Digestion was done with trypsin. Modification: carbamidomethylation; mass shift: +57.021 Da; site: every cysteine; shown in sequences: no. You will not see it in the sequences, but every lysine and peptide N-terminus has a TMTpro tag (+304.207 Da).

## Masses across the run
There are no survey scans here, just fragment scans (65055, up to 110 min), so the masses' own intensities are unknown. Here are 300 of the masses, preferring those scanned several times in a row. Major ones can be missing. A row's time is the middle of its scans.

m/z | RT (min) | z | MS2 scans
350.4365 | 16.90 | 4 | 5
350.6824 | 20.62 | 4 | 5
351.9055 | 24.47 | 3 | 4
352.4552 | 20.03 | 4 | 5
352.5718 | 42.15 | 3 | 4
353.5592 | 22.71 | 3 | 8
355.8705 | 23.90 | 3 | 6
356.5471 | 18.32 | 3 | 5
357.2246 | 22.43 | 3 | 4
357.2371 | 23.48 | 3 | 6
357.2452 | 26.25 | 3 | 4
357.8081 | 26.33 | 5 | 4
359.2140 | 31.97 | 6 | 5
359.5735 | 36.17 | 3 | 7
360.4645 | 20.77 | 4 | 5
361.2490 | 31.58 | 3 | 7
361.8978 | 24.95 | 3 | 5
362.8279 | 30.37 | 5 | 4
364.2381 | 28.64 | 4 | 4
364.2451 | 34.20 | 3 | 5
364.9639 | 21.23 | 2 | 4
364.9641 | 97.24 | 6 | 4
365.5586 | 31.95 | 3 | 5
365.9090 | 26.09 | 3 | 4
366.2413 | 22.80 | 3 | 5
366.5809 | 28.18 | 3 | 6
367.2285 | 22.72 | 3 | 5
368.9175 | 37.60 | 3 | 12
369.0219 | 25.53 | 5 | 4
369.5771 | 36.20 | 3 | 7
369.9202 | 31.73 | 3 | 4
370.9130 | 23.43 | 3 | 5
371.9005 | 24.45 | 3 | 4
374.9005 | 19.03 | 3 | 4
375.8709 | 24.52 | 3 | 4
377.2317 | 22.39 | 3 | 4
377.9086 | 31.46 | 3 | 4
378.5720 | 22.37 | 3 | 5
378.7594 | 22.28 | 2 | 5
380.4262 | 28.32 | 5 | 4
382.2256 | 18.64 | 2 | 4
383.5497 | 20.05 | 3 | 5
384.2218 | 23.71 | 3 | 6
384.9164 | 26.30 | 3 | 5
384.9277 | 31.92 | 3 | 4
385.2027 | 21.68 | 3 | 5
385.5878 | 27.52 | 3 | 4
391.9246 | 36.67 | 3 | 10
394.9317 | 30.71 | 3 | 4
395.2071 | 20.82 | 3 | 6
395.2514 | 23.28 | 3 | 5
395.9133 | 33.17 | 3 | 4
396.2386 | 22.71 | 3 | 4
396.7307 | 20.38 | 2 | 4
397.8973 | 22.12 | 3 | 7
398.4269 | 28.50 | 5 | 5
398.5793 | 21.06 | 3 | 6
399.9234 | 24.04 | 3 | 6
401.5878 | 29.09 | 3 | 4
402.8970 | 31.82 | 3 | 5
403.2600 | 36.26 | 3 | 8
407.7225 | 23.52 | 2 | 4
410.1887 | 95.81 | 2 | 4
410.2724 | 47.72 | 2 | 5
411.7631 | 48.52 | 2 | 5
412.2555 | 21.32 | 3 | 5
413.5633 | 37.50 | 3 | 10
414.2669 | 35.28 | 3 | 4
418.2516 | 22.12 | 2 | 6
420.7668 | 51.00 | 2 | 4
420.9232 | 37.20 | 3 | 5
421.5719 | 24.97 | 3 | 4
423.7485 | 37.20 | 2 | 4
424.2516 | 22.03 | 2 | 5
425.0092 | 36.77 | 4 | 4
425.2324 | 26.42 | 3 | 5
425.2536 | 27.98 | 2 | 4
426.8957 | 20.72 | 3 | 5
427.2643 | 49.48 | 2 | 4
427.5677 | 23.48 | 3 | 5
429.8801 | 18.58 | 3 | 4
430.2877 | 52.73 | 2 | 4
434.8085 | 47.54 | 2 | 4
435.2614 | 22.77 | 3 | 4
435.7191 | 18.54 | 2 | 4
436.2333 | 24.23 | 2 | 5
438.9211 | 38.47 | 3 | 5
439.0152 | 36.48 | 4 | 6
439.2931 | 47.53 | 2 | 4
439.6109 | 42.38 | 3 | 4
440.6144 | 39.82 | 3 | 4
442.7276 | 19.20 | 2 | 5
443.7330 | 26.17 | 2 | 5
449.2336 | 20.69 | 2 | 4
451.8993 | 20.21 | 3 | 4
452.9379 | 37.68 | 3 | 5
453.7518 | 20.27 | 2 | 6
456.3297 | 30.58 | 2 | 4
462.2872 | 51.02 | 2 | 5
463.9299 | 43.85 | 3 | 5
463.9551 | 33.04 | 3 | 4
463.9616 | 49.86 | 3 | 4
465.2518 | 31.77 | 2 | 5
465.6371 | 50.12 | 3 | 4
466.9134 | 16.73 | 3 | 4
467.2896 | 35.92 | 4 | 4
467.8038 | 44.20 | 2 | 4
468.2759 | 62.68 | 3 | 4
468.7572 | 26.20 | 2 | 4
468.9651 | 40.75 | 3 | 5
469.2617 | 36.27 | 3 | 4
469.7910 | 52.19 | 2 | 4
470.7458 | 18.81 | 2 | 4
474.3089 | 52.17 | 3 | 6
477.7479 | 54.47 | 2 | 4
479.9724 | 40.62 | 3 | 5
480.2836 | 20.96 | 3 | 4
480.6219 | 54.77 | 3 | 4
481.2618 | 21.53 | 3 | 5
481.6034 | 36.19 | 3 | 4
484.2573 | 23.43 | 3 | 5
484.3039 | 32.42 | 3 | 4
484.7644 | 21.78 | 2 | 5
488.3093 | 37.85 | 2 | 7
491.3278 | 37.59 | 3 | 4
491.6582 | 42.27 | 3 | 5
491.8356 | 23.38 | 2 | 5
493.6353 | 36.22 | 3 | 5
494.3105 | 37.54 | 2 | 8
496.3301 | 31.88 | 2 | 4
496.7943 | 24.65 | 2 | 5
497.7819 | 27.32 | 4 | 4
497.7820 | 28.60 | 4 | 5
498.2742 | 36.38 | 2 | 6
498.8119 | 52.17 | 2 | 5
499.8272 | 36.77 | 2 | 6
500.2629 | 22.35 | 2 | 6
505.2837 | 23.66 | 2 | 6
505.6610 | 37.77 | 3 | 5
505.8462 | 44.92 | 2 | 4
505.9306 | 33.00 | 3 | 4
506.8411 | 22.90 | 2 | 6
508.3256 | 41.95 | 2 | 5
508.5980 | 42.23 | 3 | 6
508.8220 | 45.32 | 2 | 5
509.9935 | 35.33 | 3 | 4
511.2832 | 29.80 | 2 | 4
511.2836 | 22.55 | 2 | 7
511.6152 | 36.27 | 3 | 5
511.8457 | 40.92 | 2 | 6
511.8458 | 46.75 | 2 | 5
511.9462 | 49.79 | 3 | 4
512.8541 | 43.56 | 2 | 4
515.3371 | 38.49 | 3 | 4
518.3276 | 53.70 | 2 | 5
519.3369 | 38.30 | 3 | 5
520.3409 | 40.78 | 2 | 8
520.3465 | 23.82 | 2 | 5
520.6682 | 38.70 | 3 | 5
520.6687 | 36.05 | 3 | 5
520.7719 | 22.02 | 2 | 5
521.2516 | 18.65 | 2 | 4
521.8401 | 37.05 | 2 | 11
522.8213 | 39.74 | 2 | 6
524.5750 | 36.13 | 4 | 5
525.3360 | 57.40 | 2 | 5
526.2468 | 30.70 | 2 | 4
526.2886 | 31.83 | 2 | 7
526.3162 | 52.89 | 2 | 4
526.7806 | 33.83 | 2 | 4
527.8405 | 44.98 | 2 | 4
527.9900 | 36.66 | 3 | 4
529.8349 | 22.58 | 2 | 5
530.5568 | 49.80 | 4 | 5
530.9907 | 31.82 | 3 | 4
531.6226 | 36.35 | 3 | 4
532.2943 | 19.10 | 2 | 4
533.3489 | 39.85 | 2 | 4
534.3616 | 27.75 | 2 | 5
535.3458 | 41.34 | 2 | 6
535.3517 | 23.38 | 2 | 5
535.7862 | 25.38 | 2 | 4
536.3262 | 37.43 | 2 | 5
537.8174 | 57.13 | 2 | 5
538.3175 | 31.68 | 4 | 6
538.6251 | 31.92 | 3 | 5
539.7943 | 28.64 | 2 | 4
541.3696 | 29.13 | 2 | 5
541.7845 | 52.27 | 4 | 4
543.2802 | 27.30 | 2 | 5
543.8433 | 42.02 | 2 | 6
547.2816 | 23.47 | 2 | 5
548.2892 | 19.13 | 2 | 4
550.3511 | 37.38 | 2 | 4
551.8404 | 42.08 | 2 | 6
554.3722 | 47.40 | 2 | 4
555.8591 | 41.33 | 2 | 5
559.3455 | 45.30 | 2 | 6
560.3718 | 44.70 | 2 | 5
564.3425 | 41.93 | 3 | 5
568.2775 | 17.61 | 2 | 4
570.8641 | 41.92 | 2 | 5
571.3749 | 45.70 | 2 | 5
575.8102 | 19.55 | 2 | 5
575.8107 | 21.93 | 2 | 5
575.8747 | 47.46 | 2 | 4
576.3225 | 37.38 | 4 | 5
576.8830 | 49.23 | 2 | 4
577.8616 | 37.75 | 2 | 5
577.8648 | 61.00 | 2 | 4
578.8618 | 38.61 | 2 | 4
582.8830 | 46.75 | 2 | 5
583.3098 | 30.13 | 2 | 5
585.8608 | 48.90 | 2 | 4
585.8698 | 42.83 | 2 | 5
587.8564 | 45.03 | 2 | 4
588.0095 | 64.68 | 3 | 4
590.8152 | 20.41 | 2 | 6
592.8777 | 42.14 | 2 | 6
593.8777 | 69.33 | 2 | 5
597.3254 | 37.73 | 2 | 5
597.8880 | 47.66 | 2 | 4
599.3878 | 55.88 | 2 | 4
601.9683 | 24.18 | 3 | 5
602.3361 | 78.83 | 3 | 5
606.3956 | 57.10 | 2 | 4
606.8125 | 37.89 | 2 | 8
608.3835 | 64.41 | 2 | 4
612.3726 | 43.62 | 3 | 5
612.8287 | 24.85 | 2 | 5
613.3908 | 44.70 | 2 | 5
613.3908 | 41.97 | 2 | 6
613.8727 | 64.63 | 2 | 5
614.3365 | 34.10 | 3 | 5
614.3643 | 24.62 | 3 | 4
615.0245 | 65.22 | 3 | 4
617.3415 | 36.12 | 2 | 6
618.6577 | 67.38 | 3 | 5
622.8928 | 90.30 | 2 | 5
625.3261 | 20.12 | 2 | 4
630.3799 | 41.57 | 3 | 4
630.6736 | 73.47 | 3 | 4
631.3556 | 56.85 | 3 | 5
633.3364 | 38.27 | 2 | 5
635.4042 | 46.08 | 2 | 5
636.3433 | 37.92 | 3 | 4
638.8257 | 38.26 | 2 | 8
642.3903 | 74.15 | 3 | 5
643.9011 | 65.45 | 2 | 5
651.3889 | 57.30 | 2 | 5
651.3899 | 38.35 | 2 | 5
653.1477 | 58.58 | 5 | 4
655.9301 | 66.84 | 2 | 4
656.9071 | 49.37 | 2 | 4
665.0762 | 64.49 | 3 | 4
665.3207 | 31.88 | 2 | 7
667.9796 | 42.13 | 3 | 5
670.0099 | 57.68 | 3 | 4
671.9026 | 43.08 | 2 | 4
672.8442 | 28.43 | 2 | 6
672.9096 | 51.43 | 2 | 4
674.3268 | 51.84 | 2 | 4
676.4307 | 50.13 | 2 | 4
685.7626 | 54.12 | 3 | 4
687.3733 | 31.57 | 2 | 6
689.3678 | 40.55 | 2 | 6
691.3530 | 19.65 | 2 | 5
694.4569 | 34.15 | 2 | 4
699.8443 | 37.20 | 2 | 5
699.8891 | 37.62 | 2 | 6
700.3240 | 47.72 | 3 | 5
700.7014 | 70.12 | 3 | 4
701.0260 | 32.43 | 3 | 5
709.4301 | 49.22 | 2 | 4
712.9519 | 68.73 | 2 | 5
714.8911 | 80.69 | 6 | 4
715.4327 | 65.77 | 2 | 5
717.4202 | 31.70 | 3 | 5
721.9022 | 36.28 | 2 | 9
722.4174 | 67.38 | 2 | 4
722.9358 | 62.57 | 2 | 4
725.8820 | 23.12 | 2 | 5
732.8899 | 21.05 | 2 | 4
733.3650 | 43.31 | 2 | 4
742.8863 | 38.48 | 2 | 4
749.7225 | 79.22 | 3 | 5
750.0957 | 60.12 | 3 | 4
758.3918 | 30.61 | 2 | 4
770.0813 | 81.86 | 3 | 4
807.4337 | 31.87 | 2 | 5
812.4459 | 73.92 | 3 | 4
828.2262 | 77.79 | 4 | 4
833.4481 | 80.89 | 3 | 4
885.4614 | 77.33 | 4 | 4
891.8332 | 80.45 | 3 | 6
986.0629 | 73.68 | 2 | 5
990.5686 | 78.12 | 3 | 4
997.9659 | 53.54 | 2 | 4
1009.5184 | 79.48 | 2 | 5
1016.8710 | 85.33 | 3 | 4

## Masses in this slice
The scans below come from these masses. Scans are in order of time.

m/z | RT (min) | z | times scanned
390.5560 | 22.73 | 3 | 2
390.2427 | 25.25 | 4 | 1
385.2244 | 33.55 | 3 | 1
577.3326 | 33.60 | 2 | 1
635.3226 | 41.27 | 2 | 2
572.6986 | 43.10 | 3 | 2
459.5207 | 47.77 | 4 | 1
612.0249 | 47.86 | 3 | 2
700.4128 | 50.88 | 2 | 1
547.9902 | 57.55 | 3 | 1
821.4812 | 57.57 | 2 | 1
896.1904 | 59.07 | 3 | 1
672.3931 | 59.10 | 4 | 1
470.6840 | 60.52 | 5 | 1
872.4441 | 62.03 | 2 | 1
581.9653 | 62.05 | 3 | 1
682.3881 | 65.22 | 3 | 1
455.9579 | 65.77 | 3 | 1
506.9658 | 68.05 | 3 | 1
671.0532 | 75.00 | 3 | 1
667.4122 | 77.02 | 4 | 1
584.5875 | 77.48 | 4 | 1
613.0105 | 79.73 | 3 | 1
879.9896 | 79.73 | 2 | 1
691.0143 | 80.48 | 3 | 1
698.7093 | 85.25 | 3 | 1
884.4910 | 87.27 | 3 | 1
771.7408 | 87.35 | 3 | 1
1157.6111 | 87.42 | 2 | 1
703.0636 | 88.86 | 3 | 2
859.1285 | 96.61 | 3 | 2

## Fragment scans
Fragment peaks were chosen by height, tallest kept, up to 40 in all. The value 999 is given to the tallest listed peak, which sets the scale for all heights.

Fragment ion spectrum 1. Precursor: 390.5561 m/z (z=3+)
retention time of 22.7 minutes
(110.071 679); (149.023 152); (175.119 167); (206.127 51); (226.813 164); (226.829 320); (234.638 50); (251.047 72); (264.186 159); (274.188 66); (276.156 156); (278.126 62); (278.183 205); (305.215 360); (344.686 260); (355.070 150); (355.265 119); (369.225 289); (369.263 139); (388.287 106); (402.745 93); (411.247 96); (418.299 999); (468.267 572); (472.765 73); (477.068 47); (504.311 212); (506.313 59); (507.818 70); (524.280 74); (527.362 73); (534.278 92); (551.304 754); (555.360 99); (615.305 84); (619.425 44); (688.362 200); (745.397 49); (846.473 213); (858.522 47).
Fragment matches:
175.119,y1
274.188,y2
411.247,y3
206.127,y3 2+
468.267,y4
234.638,y4 2+
615.305,y5
418.299,b1
555.360,b2
278.183,b2 2+
551.304,y5-CH4SO
688.362,y6-CH4SO
527.362,a2
369.225,precursor-CH4SO 3+
110.071,imm H
305.215,cleaved tag
Peptide call: LHM(+15.99)GHVR (prob. 0.99)

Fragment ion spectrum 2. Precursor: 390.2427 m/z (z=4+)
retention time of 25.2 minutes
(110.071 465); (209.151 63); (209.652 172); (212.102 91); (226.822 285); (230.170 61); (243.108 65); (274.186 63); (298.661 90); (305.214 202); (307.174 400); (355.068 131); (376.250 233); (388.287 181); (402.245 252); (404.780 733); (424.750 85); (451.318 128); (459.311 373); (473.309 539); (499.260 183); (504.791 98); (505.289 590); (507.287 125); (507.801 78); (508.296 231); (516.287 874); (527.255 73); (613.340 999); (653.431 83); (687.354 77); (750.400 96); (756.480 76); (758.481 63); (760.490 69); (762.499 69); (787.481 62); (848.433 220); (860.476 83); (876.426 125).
Fragment matches:
274.186,y2
402.245,y3
516.287,y4
613.340,y5
307.174,y5 2+
750.400,y6
376.250,b1
404.780,b2 2+
473.309,b3 2+
499.260,y4-NH3
298.661,y5-NH3 2+
212.102,int PN
243.108,int NQ
110.071,imm H
305.214,cleaved tag
Peptide call: AKHPNQVR (prob. 0.99)

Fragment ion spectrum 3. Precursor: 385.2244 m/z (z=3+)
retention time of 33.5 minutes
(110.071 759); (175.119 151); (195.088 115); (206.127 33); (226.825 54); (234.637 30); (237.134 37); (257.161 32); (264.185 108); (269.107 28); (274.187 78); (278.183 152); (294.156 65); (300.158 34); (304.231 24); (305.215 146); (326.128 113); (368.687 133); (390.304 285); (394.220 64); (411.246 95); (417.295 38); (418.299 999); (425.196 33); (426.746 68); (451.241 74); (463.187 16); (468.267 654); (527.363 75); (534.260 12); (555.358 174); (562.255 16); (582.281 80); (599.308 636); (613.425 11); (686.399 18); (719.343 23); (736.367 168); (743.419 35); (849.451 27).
Compared with scan 1, this peptide measures about 16.00 Da lighter. Shared peaks include that scan's b2, b2 2+, y1, y2, y3, y3 2+, y4 and y4 2+. Shifted by that mass: that scan's y5 to 599.308.
Fragment matches:
175.119,y1
274.187,y2
411.246,y3
206.127,y3 2+
468.267,y4
234.637,y4 2+
599.308,y5
300.158,y5 2+
736.367,y6
368.687,y6 2+
418.299,b1
555.358,b2
278.183,b2 2+
686.399,b3
743.419,b4
257.161,y2-NH3
394.220,y3-NH3
451.241,y4-NH3
582.281,y5-NH3
719.343,y6-NH3
390.304,a1
527.363,a2
195.088,int GH
237.134,int HV
269.107,int HM
294.156,int GHV
326.128,int HMG
425.196,int MGHV
463.187,int HMGH
110.071,imm H
305.215,cleaved tag
Peptide call: LHMGHVR (prob. 0.99)

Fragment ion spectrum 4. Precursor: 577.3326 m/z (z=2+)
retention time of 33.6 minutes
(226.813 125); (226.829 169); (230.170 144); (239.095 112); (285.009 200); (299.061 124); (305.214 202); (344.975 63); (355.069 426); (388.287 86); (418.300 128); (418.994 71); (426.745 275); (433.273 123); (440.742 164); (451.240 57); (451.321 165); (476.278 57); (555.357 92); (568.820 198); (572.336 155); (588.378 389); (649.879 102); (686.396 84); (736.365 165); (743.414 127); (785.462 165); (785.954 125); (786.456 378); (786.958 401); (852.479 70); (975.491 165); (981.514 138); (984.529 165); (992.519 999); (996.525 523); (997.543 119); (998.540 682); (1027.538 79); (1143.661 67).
The same neutral mass as scan 3, at another charge and at about the same time. Recurring here: scan 3's b1, b2, b3, b4 and y6.
Fragment matches:
736.365,y6
418.300,b1
555.357,b2
686.396,b3
743.414,b4
440.742,b5 2+
451.240,y4-NH3
568.820,precursor-NH3 2+
305.214,cleaved tag
Peptide call: LHMGHVR (prob. 0.90)

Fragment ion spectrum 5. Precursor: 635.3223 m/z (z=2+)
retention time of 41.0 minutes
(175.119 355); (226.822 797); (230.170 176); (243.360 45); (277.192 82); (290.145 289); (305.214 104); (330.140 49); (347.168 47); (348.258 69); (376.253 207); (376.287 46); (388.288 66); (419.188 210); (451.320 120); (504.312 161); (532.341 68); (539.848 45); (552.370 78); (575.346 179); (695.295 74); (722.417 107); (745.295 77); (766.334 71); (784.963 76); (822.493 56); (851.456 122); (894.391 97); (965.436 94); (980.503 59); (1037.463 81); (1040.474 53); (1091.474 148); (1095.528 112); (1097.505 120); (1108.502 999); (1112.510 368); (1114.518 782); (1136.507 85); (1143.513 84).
Fragment matches:
175.119,y1
290.145,y2
419.188,y3
695.295,y5
766.334,y6
894.391,y7
376.253,b1
504.312,b2
575.346,b3
722.417,b4
851.456,b5
980.503,b6
1095.528,b7
348.258,a1
347.168,int QAF
305.214,cleaved tag
Peptide call: AQAFEQ(+0.98)DR (prob. 0.99)

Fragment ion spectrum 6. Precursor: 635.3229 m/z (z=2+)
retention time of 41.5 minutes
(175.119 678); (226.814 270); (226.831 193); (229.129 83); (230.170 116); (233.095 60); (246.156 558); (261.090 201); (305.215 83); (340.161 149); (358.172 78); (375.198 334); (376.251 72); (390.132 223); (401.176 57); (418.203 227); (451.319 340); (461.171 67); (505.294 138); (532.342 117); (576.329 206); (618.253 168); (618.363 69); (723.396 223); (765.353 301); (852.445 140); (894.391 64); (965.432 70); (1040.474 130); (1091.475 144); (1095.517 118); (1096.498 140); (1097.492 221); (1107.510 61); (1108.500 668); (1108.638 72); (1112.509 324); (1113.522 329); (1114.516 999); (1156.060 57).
The same precursor as scan 5 and at about the same time. A modification may sit on another residue here, which would move the fragments between the two sites. The peaks in common include that scan's b1, b7, y1 and y7.
Fragment matches:
175.119,y1
418.203,y3
765.353,y6
894.391,y7
376.251,b1
505.294,b2
576.329,b3
723.396,b4
852.445,b5
1095.517,b7
401.176,y3-NH3
305.215,cleaved tag
Peptide call: AQ(+0.98)AFEQDR (prob. 0.99)

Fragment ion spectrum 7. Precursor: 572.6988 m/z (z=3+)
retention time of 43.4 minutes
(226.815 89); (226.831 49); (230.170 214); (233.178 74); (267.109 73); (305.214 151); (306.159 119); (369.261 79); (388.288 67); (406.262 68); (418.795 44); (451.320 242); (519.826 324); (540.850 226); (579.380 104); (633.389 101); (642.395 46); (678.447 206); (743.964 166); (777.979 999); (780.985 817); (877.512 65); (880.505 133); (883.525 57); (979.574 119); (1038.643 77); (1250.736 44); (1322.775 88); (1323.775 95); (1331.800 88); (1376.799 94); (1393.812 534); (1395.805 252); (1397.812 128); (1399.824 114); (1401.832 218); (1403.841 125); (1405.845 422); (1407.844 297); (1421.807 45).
Fragment matches:
451.320,y1
678.447,y3
880.505,y5
979.574,y6
369.261,b1 2+
418.795,b2 2+
1038.643,b4
519.826,b4 2+
633.389,b6 2+
305.214,cleaved tag
Peptide call: KVSDLNK (prob. 0.95)

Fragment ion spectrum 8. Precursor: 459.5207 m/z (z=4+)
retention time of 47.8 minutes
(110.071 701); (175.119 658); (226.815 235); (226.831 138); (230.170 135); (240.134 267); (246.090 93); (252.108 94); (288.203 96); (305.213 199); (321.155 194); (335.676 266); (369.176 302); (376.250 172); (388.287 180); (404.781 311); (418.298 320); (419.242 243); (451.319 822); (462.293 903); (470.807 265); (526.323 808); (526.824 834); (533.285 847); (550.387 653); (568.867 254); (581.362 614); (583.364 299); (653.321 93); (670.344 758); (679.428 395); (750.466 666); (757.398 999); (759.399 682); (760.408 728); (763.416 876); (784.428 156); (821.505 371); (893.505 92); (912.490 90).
Fragment matches:
175.119,y1
288.203,y2
419.242,y3
533.285,y4
670.344,y5
335.676,y5 2+
376.250,b1
404.781,b2 2+
462.293,b3 2+
526.323,b4 2+
653.321,y5-NH3
110.071,imm H
305.213,cleaved tag
526.824,b4 2+ isotope
Peptide call: AKDQIHNMIR isolated at M+1 (prob. 0.99)

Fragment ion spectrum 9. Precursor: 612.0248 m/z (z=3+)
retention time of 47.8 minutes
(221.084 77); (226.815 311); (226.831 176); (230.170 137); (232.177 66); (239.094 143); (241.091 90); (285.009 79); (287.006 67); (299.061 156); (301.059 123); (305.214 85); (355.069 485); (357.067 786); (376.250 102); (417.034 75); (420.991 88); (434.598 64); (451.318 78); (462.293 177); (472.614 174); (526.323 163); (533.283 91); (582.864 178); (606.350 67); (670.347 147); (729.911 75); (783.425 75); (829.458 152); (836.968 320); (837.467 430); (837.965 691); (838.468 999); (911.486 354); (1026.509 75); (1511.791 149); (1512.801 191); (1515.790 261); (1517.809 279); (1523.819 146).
Fragment matches:
533.283,y4
670.347,y5
783.425,y6
911.486,y7
1026.509,y8
729.911,y9 2+
376.250,b1
462.293,b3 2+
526.323,b4 2+
582.864,b5 2+
606.350,precursor-NH3 3+
305.214,cleaved tag
Peptide call: AKDQIHNMIR (prob. 0.99)

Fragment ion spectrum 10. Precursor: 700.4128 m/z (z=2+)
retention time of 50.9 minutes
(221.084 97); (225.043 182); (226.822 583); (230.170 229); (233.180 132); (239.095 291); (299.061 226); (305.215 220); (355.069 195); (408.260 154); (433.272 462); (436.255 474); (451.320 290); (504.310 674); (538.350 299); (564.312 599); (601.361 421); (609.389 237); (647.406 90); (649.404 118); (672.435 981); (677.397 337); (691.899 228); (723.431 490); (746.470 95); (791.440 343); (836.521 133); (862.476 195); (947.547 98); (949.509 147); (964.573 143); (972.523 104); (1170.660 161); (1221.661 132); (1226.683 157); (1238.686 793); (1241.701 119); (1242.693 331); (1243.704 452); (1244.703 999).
Fragment matches:
451.320,y1
538.350,y2
609.389,y3
723.431,y4
836.521,y5
964.573,y6
436.255,b1
564.312,b2
677.397,b3
791.440,b4
862.476,b5
949.509,b6
947.547,y6-NH3
408.260,a1
649.404,a3
691.899,precursor-NH3 2+
305.215,cleaved tag
Peptide call: MQINASK (prob. 0.99)

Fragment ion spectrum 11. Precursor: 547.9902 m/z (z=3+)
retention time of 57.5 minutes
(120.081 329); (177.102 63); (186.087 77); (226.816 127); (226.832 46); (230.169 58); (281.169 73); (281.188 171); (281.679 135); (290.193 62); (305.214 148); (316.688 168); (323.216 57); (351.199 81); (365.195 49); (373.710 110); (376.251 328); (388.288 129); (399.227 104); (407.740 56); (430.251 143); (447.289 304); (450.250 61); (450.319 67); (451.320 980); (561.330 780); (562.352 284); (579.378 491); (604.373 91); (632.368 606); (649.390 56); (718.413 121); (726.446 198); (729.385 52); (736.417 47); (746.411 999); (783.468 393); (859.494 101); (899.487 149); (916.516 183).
Fragment matches:
451.320,y1
579.378,y2
290.193,y2 2+
726.446,y3
783.468,y4
399.227,y8 3+
376.251,b1
447.289,b2
561.330,b3
632.368,b4
746.411,b5
859.494,b6
916.516,b7
562.352,y2-NH3
281.679,y2-NH3 2+
729.385,b5-NH3
899.487,b7-NH3
604.373,a4
718.413,a5
186.087,int AN
120.081,imm F
305.214,cleaved tag
Peptide call: AANANLGFQK (prob. 0.99)

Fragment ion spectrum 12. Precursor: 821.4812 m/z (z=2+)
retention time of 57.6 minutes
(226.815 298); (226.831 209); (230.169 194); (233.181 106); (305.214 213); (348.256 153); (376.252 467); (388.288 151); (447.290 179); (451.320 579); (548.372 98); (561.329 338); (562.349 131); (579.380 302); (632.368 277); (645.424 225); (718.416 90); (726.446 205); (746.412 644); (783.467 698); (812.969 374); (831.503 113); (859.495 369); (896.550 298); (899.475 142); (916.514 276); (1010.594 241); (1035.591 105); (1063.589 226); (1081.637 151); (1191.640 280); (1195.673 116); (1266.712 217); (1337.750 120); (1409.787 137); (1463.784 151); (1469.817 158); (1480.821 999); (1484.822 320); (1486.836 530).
Same neutral mass as scan 11, in a different charge state and at about the same time. Recurring here: scan 11's b4, b5, b6, b7, y1, y2, y3 and y4.
Fragment matches:
451.320,y1
579.380,y2
726.446,y3
783.467,y4
896.550,y5
1010.594,y6
1081.637,y7
1195.673,y8
1266.712,y9
376.252,b1
447.290,b2
561.329,b3
632.368,b4
746.412,b5
859.495,b6
916.514,b7
1063.589,b8
1191.640,b9
562.349,y2-NH3
348.256,a1
718.416,a5
831.503,a6
1035.591,a8
812.969,precursor-NH3 2+
305.214,cleaved tag
Peptide call: AANANLGFQK (prob. 0.99)

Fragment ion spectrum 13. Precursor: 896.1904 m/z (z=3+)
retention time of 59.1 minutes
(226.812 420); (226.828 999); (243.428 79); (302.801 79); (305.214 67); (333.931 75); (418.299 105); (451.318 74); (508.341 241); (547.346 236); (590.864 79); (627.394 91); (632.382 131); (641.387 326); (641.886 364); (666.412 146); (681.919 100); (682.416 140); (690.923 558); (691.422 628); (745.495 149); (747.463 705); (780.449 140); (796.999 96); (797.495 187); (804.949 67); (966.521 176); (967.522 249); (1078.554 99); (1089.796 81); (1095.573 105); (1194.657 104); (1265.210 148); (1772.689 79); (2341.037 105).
Fragment matches:
451.318,y1
508.341,y2
666.412,y4
780.449,y5
966.521,y7
418.299,b1
547.346,b5 2+
590.864,b6 2+
641.387,b7 2+
690.923,b8 2+
747.463,b9 2+
796.999,b10 2+
632.382,b7-H2O 2+
681.919,b8-H2O 2+
305.214,cleaved tag
641.886,b7 2+ isotope
682.416,b8-H2O 2+ isotope
691.422,b8 2+ isotope
Peptide call: IKGADSTVLVQGENGTGK (prob. 0.99)

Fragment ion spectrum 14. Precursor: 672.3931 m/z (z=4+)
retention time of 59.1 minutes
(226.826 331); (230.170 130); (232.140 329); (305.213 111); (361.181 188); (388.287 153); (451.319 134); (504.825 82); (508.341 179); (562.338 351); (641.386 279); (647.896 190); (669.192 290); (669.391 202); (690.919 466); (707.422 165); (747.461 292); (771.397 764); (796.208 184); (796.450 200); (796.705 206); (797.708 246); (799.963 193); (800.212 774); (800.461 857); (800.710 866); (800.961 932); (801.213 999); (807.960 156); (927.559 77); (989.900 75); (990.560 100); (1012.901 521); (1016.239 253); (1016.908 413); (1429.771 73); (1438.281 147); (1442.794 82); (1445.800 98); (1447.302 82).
The same neutral mass as scan 13, at another charge and at about the same time. Shared peaks include that scan's b7 2+, b8 2+, b9 2+, y1 and y2.
Fragment matches:
451.319,y1
508.341,y2
641.386,b7 2+
690.919,b8 2+
747.461,b9 2+
305.213,cleaved tag
Peptide call: IKGADSTVLVQGENGTGK (prob. 0.90)

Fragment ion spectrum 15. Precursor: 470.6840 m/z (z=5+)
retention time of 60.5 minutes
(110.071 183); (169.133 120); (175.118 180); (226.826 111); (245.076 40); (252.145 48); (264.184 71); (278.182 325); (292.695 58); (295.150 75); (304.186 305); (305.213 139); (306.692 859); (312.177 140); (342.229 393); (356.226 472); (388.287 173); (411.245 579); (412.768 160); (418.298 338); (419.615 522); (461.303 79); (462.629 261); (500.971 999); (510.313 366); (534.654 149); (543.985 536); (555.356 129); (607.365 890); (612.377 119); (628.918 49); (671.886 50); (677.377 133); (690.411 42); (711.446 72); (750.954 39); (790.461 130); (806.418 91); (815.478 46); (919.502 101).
Fragment matches:
175.118,y1
312.177,y2
411.245,y3
510.313,y4
607.365,y5
304.186,y5 2+
418.298,b1
555.356,b2
278.182,b2 2+
612.377,b3
306.692,b3 2+
711.446,b4
356.226,b4 2+
412.768,b5 2+
628.918,b6 2+
419.615,b6 3+
462.629,b7 3+
750.954,b8 2+
500.971,b8 3+
815.478,b9 2+
543.985,b9 3+
295.150,y2-NH3
245.076,int ED
677.377,int KED
790.461,int LKED
806.418,int KEDE
110.071,imm H
305.213,cleaved tag
Peptide call: LHGVLKEDELPVVHR (prob. 0.99)

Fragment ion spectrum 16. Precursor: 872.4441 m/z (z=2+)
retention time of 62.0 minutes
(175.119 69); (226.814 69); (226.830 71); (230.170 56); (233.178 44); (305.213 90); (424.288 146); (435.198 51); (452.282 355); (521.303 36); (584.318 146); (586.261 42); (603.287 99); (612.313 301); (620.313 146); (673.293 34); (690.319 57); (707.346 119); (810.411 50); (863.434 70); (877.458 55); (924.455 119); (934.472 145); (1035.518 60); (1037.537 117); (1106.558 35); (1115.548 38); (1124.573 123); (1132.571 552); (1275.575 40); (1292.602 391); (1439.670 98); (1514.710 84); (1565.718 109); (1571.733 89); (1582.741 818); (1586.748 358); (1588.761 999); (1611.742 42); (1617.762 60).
Fragment matches:
175.119,y1
620.313,y5
707.346,y6
877.458,y8
934.472,y9
1035.518,y10
1132.571,y11
1292.602,y12
452.282,b1
612.313,b2
810.411,b4
924.455,b6
1037.537,b7
1124.573,b8
435.198,y3-NH3
603.287,y5-NH3
690.319,y6-NH3
1115.548,y11-NH3
1275.575,y12-NH3
1106.558,b8-H2O
424.288,a1
584.318,a2
863.434,precursor-H2O 2+
305.213,cleaved tag
Peptide call: FCPTGGISPANYR (prob. 0.99)

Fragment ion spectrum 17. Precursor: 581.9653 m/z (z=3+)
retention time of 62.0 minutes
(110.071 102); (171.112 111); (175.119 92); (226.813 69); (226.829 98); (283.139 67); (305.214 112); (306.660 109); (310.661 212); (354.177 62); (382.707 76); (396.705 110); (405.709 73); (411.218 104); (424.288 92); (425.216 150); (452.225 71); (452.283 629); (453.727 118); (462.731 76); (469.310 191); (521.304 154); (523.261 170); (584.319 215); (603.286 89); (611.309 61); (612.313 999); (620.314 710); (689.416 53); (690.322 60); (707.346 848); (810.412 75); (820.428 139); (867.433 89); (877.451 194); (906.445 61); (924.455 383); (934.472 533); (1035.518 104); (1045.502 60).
The same neutral mass as scan 16, at another charge and at about the same time. Shared peaks include scan 16's b4, b6, y1, y5, y6, y8, y9 and y10.
Fragment matches:
175.119,y1
452.225,y3
523.261,y4
620.314,y5
310.661,y5 2+
707.346,y6
354.177,y6 2+
820.428,y7
877.451,y8
934.472,y9
1035.518,y10
452.283,b1
612.313,b2
810.412,b4
867.433,b5
924.455,b6
603.286,y5-NH3
690.322,y6-NH3
906.445,b6-H2O
424.288,a1
584.319,a2
171.112,int GI
283.139,int PAN
305.214,cleaved tag
Peptide call: FCPTGGISPANYR (prob. 0.99)

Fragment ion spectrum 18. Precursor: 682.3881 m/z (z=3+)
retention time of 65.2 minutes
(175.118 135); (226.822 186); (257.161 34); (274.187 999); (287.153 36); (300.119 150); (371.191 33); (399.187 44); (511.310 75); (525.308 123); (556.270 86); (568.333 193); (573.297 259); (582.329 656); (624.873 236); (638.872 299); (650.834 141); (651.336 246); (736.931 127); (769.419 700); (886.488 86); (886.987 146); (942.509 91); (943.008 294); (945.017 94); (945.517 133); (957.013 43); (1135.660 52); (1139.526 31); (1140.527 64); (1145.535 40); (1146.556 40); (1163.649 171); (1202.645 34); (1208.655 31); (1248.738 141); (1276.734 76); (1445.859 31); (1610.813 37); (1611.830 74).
Fragment matches:
175.118,y1
274.187,y2
573.297,y5
287.153,y5 2+
769.419,y7
525.308,b6 2+
1163.649,b7
582.329,b7 2+
1276.734,b8
638.872,b8 2+
736.931,b10 2+
886.488,b13 2+
257.161,y2-NH3
556.270,y5-NH3
1135.660,a7
1248.738,a8
300.119,int PSD
399.187,int VPSD
886.987,b13 2+ isotope
Peptide call: RLLTTCNIPVPSDVR (prob. 0.90)

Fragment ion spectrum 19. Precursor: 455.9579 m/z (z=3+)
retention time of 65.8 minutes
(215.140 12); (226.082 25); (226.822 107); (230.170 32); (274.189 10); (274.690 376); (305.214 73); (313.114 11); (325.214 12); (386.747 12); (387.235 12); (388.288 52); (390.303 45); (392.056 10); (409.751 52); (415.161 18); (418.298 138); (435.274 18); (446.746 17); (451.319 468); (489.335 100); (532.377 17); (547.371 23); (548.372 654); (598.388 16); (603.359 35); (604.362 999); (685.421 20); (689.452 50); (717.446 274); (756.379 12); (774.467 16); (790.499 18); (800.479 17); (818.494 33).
Fragment matches:
451.319,y1
548.372,y2
274.690,y2 2+
325.214,y3 2+
418.298,b1
489.335,b2
604.362,b3
717.446,b4
818.494,b5
800.479,b5-H2O
390.303,a1
689.452,a4
790.499,a5
215.140,int LT
305.214,cleaved tag
Peptide call: LADLTPK (prob. 0.98)

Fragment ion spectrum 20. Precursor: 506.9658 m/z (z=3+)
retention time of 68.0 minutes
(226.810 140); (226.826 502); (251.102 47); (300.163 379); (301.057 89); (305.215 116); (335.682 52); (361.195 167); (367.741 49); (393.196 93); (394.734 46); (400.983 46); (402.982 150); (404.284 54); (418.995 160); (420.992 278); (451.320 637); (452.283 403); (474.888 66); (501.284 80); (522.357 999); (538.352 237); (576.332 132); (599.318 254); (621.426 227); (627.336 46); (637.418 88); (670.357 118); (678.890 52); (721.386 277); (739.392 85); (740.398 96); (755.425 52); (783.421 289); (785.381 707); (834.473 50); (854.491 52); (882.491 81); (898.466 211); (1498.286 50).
Fragment matches:
451.320,y1
522.357,y2
621.426,y3
452.283,b1
599.318,b2
670.357,b3
785.381,b4
898.466,b5
721.386,b4-CH4SO
834.473,b5-CH4SO
305.215,cleaved tag
Peptide call: FM(+15.99)ADLVAK (prob. 0.99)

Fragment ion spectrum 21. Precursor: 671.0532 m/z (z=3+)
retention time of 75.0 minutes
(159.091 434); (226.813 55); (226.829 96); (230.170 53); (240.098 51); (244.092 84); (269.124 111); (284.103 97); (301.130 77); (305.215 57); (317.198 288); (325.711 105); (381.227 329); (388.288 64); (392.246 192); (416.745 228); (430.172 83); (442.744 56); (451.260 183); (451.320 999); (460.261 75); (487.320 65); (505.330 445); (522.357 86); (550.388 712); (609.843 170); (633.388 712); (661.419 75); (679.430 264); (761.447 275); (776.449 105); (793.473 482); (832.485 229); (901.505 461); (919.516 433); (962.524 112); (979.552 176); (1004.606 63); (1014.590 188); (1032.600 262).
Fragment matches:
451.320,y1
550.388,y2
679.430,y3
793.473,y4
979.552,y5
460.261,y9 3+
392.246,b1
505.330,b2
633.388,b3
761.447,b4
832.485,b5
919.516,b6
1032.600,b7
661.419,y3-H2O
776.449,y4-NH3
962.524,y5-NH3
487.320,b2-H2O
901.505,b6-H2O
1014.590,b7-H2O
1004.606,a7
244.092,int NE
301.130,int WN
430.172,int WNE
159.091,imm W
305.215,cleaved tag
Peptide call: SLQQASLWNEVK (prob. 0.99)

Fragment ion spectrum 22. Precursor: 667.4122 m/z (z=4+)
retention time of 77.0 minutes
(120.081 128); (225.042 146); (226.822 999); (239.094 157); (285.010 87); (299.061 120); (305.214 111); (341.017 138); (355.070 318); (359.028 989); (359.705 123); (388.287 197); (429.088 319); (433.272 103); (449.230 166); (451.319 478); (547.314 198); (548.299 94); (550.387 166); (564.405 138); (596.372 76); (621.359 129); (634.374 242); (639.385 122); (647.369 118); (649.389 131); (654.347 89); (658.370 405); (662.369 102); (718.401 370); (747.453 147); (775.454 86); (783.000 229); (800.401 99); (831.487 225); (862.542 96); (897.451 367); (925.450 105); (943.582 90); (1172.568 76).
Fragment matches:
451.319,y1
550.387,y2
783.000,y9 2+
433.272,b2
548.299,b3
647.369,b4
718.401,b5
831.487,b6
305.214,cleaved tag
Peptide call: GADVALIGTPDGVKTIVK (prob. 0.90)

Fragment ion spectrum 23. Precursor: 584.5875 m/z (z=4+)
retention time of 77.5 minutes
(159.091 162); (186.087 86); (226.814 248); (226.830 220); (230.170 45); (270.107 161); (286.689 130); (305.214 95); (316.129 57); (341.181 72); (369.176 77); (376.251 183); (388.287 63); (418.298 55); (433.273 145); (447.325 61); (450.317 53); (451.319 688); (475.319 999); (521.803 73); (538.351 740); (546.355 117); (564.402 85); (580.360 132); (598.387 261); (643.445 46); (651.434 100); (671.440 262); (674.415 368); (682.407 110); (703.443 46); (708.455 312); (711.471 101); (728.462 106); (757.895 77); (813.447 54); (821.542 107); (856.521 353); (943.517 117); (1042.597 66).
Fragment matches:
451.319,y1
538.351,y2
651.434,y3
708.455,y4
821.542,y5
376.251,b1
475.319,b2
671.440,b4
728.462,b5
856.521,b6
1042.597,b7
447.325,a2
643.445,a4
186.087,int GQ
316.129,int WE
159.091,imm W
305.214,cleaved tag
Peptide call: AVPVGQWESGQALGLSK (prob. 0.99)

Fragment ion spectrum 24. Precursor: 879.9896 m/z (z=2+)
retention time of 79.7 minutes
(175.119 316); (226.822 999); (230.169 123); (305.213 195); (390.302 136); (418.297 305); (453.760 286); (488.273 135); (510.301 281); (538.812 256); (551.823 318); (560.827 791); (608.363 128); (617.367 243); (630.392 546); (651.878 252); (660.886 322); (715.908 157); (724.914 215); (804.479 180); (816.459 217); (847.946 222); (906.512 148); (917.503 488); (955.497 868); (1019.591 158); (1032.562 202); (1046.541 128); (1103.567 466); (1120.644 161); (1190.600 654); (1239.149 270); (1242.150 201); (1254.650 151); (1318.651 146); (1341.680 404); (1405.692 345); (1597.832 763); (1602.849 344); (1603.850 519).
Fragment matches:
175.119,y1
955.497,y8
1254.650,y11
1341.680,y12
418.297,b1
804.479,b5
1032.562,b8
390.302,a1
305.213,cleaved tag
Peptide call: LSALDNGGIYLYR (prob. 0.90)

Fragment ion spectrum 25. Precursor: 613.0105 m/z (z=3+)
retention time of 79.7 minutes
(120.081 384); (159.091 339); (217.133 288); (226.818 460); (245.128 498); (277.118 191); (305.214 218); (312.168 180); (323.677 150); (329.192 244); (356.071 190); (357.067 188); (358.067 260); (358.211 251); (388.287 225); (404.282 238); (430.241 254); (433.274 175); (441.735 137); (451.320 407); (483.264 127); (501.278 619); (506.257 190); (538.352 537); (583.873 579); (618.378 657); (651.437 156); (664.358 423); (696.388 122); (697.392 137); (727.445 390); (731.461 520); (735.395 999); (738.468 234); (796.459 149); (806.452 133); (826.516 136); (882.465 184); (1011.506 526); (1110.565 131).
Fragment matches:
329.192,y3
430.241,y4
501.278,y5
727.445,y7
826.516,y8
664.358,b4
735.395,b5
882.465,b6
1011.506,b7
1110.565,b8
312.168,y3-NH3
483.264,y5-H2O
120.081,imm F
305.214,cleaved tag
Peptide call: NTSGAFEVLLATPGR (prob. 0.99)

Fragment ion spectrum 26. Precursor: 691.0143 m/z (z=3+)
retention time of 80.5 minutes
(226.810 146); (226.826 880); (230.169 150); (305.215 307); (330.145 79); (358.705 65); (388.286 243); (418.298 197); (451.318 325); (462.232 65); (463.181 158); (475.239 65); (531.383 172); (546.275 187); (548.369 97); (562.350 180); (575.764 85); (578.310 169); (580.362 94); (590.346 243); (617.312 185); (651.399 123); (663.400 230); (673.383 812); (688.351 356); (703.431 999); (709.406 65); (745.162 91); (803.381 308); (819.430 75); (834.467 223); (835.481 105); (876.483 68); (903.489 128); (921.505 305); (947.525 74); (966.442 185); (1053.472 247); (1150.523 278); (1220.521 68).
Fragment matches:
475.239,y3
546.275,y4
617.312,y5
688.351,y6
803.381,y7
966.442,y8
1053.472,y9
1150.523,y10
575.764,y10 2+
418.298,b1
531.383,b2
703.431,b4
834.467,b5
921.505,b6
1220.521,y11-NH3
903.489,b6-H2O
463.181,int PSYD
305.215,cleaved tag
Peptide call: LLGDMSPSYDAAAWNR (prob. 0.99)

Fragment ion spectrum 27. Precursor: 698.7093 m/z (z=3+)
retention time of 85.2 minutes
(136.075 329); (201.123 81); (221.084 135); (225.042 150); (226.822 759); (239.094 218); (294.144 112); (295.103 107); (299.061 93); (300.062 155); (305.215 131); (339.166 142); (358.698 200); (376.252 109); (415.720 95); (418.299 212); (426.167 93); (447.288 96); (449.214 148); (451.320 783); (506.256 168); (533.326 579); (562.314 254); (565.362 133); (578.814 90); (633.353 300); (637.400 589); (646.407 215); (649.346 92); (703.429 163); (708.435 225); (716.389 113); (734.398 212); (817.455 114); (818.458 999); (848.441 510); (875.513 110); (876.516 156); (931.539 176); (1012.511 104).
Fragment matches:
451.320,y1
637.400,y2
708.435,y3
376.252,b1
447.288,b2
562.314,b3
633.353,b4
734.398,b5
848.441,b6
716.389,b5-H2O
426.167,int YFD
136.075,imm Y
305.215,cleaved tag
Peptide call: AADATNYFDLAWK (prob. 0.99)

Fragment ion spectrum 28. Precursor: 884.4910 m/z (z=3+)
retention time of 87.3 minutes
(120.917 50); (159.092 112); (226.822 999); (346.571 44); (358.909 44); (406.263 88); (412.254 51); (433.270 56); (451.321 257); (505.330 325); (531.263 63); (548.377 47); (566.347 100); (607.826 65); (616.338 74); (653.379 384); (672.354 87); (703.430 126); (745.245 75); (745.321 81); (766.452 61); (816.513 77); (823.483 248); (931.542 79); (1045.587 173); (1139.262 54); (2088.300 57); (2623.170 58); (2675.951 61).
Fragment matches:
451.321,y1
566.347,y2
653.379,y3
823.483,y5
406.263,b1
505.330,b2
703.430,b4
816.513,b5
931.542,b6
1045.587,b7
412.254,int LQGI
159.092,imm W
Peptide call: TVPTLDNWQLDLQGISDK (prob. 0.99)

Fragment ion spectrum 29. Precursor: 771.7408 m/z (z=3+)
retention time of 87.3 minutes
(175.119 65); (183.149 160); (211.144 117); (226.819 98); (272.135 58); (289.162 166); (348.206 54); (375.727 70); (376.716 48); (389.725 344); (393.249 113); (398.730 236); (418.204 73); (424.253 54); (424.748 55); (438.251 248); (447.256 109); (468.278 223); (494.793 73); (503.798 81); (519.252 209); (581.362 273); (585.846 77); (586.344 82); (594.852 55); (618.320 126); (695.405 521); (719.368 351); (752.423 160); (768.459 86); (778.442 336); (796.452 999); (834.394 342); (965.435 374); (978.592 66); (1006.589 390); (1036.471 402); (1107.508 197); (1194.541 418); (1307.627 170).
Fragment matches:
175.119,y1
289.162,y2
418.204,y3
519.252,y4
618.320,y5
719.368,y6
834.394,y7
965.435,y8
1036.471,y9
1107.508,y10
1194.541,y11
1307.627,y12
468.278,b1
581.362,b2
695.405,b3
796.452,b4
1006.589,b6
272.135,y2-NH3
778.442,b4-H2O
768.459,a4
978.592,a6
183.149,int PI-CO
211.144,int PI
Peptide call: YLNTPIISAAMDTVTENR (prob. 0.99)

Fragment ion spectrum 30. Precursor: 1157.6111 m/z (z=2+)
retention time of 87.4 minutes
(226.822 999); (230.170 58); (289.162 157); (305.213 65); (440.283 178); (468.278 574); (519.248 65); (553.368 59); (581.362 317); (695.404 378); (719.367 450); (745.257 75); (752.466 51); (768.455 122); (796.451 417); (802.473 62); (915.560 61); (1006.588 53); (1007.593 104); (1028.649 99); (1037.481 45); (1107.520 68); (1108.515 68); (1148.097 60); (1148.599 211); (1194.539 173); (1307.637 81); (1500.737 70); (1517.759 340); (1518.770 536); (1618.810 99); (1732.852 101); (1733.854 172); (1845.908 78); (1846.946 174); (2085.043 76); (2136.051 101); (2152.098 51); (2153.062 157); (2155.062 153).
Fragment matches:
289.162,y2
519.248,y4
719.367,y6
1194.539,y11
1517.759,y14
1618.810,y15
1732.852,y16
468.278,b1
581.362,b2
695.404,b3
796.451,b4
1006.588,b6
1500.737,y14-NH3
440.283,a1
553.368,a2
768.455,a4
1148.097,precursor-H2O 2+
1148.599,precursor-NH3 2+
305.213,cleaved tag
1007.593,b6 isotope
1518.770,y14 isotope
1733.854,y16 isotope
Peptide call: YLNTPIISAAMDTVTENR isolated at M+1 (prob. 0.99)

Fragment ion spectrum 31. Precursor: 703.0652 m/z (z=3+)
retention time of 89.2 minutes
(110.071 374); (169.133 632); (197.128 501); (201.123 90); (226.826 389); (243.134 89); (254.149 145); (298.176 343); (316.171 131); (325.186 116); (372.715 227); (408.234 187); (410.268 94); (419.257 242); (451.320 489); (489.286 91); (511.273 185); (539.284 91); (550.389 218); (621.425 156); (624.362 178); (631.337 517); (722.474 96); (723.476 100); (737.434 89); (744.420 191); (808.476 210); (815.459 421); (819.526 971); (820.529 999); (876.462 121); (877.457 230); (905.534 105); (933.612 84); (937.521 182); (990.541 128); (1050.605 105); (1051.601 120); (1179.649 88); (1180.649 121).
Fragment matches:
511.273,y4
624.362,y5
737.434,y6
808.476,y7
937.521,y8
1050.605,y9
1179.649,y10
419.257,b1
631.337,b3
744.420,b4
815.459,b5
110.071,imm H
1051.601,y9 isotope
1180.649,y10 isotope
Peptide call: NPDLALELEALLHQAR (prob. 0.99)

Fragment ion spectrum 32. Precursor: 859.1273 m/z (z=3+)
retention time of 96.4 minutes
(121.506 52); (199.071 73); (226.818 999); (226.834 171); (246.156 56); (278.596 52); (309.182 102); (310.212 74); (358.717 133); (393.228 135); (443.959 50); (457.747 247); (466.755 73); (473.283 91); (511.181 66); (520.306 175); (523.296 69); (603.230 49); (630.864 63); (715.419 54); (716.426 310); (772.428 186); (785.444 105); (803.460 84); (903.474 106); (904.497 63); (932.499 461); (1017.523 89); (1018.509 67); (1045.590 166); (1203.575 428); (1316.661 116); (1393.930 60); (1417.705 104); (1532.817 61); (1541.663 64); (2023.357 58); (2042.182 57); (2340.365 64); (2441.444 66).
Fragment matches:
246.156,y2
473.283,y4
715.419,y6
772.428,y7
903.474,y8
1017.523,y9
1203.575,y11
1316.661,y12
1417.705,y13
520.306,b2
716.426,b4
803.460,b5
932.499,b6
1045.590,b7
785.444,b5-H2O
Peptide call: NTPVSELITLGENMGLENLAR (prob. 0.99)

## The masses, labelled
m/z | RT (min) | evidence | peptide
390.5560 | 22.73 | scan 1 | LHM(+15.99)GHVR
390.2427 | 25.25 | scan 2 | AKHPNQVR
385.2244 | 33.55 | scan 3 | LHMGHVR
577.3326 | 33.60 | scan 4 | LHMGHVR
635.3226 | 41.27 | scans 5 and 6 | AQ(+0.98)AFEQDR
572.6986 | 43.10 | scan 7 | KVSDLNK
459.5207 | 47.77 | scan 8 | AKDQIHNMIR isolated at M+1
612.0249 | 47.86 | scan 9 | AKDQIHNMIR
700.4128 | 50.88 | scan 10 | MQINASK
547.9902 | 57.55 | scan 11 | AANANLGFQK
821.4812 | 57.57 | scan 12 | AANANLGFQK
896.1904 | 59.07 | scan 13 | IKGADSTVLVQGENGTGK
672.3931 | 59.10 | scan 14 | IKGADSTVLVQGENGTGK
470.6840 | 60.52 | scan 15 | LHGVLKEDELPVVHR
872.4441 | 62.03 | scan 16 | FCPTGGISPANYR
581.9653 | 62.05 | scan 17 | FCPTGGISPANYR
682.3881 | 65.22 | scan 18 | RLLTTCNIPVPSDVR
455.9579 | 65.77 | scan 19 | LADLTPK
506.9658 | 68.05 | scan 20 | FM(+15.99)ADLVAK
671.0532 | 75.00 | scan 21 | SLQQASLWNEVK
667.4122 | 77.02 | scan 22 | GADVALIGTPDGVKTIVK
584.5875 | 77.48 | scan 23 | AVPVGQWESGQALGLSK
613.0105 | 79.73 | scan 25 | NTSGAFEVLLATPGR
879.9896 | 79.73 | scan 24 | LSALDNGGIYLYR
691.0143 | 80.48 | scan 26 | LLGDMSPSYDAAAWNR
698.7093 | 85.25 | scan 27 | AADATNYFDLAWK
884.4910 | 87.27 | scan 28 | TVPTLDNWQLDLQGISDK
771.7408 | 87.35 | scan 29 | YLNTPIISAAMDTVTENR
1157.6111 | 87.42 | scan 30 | YLNTPIISAAMDTVTENR isolated at M+1
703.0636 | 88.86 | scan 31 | NPDLALELEALLHQAR
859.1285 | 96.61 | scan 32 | NTPVSELITLGENMGLENLAR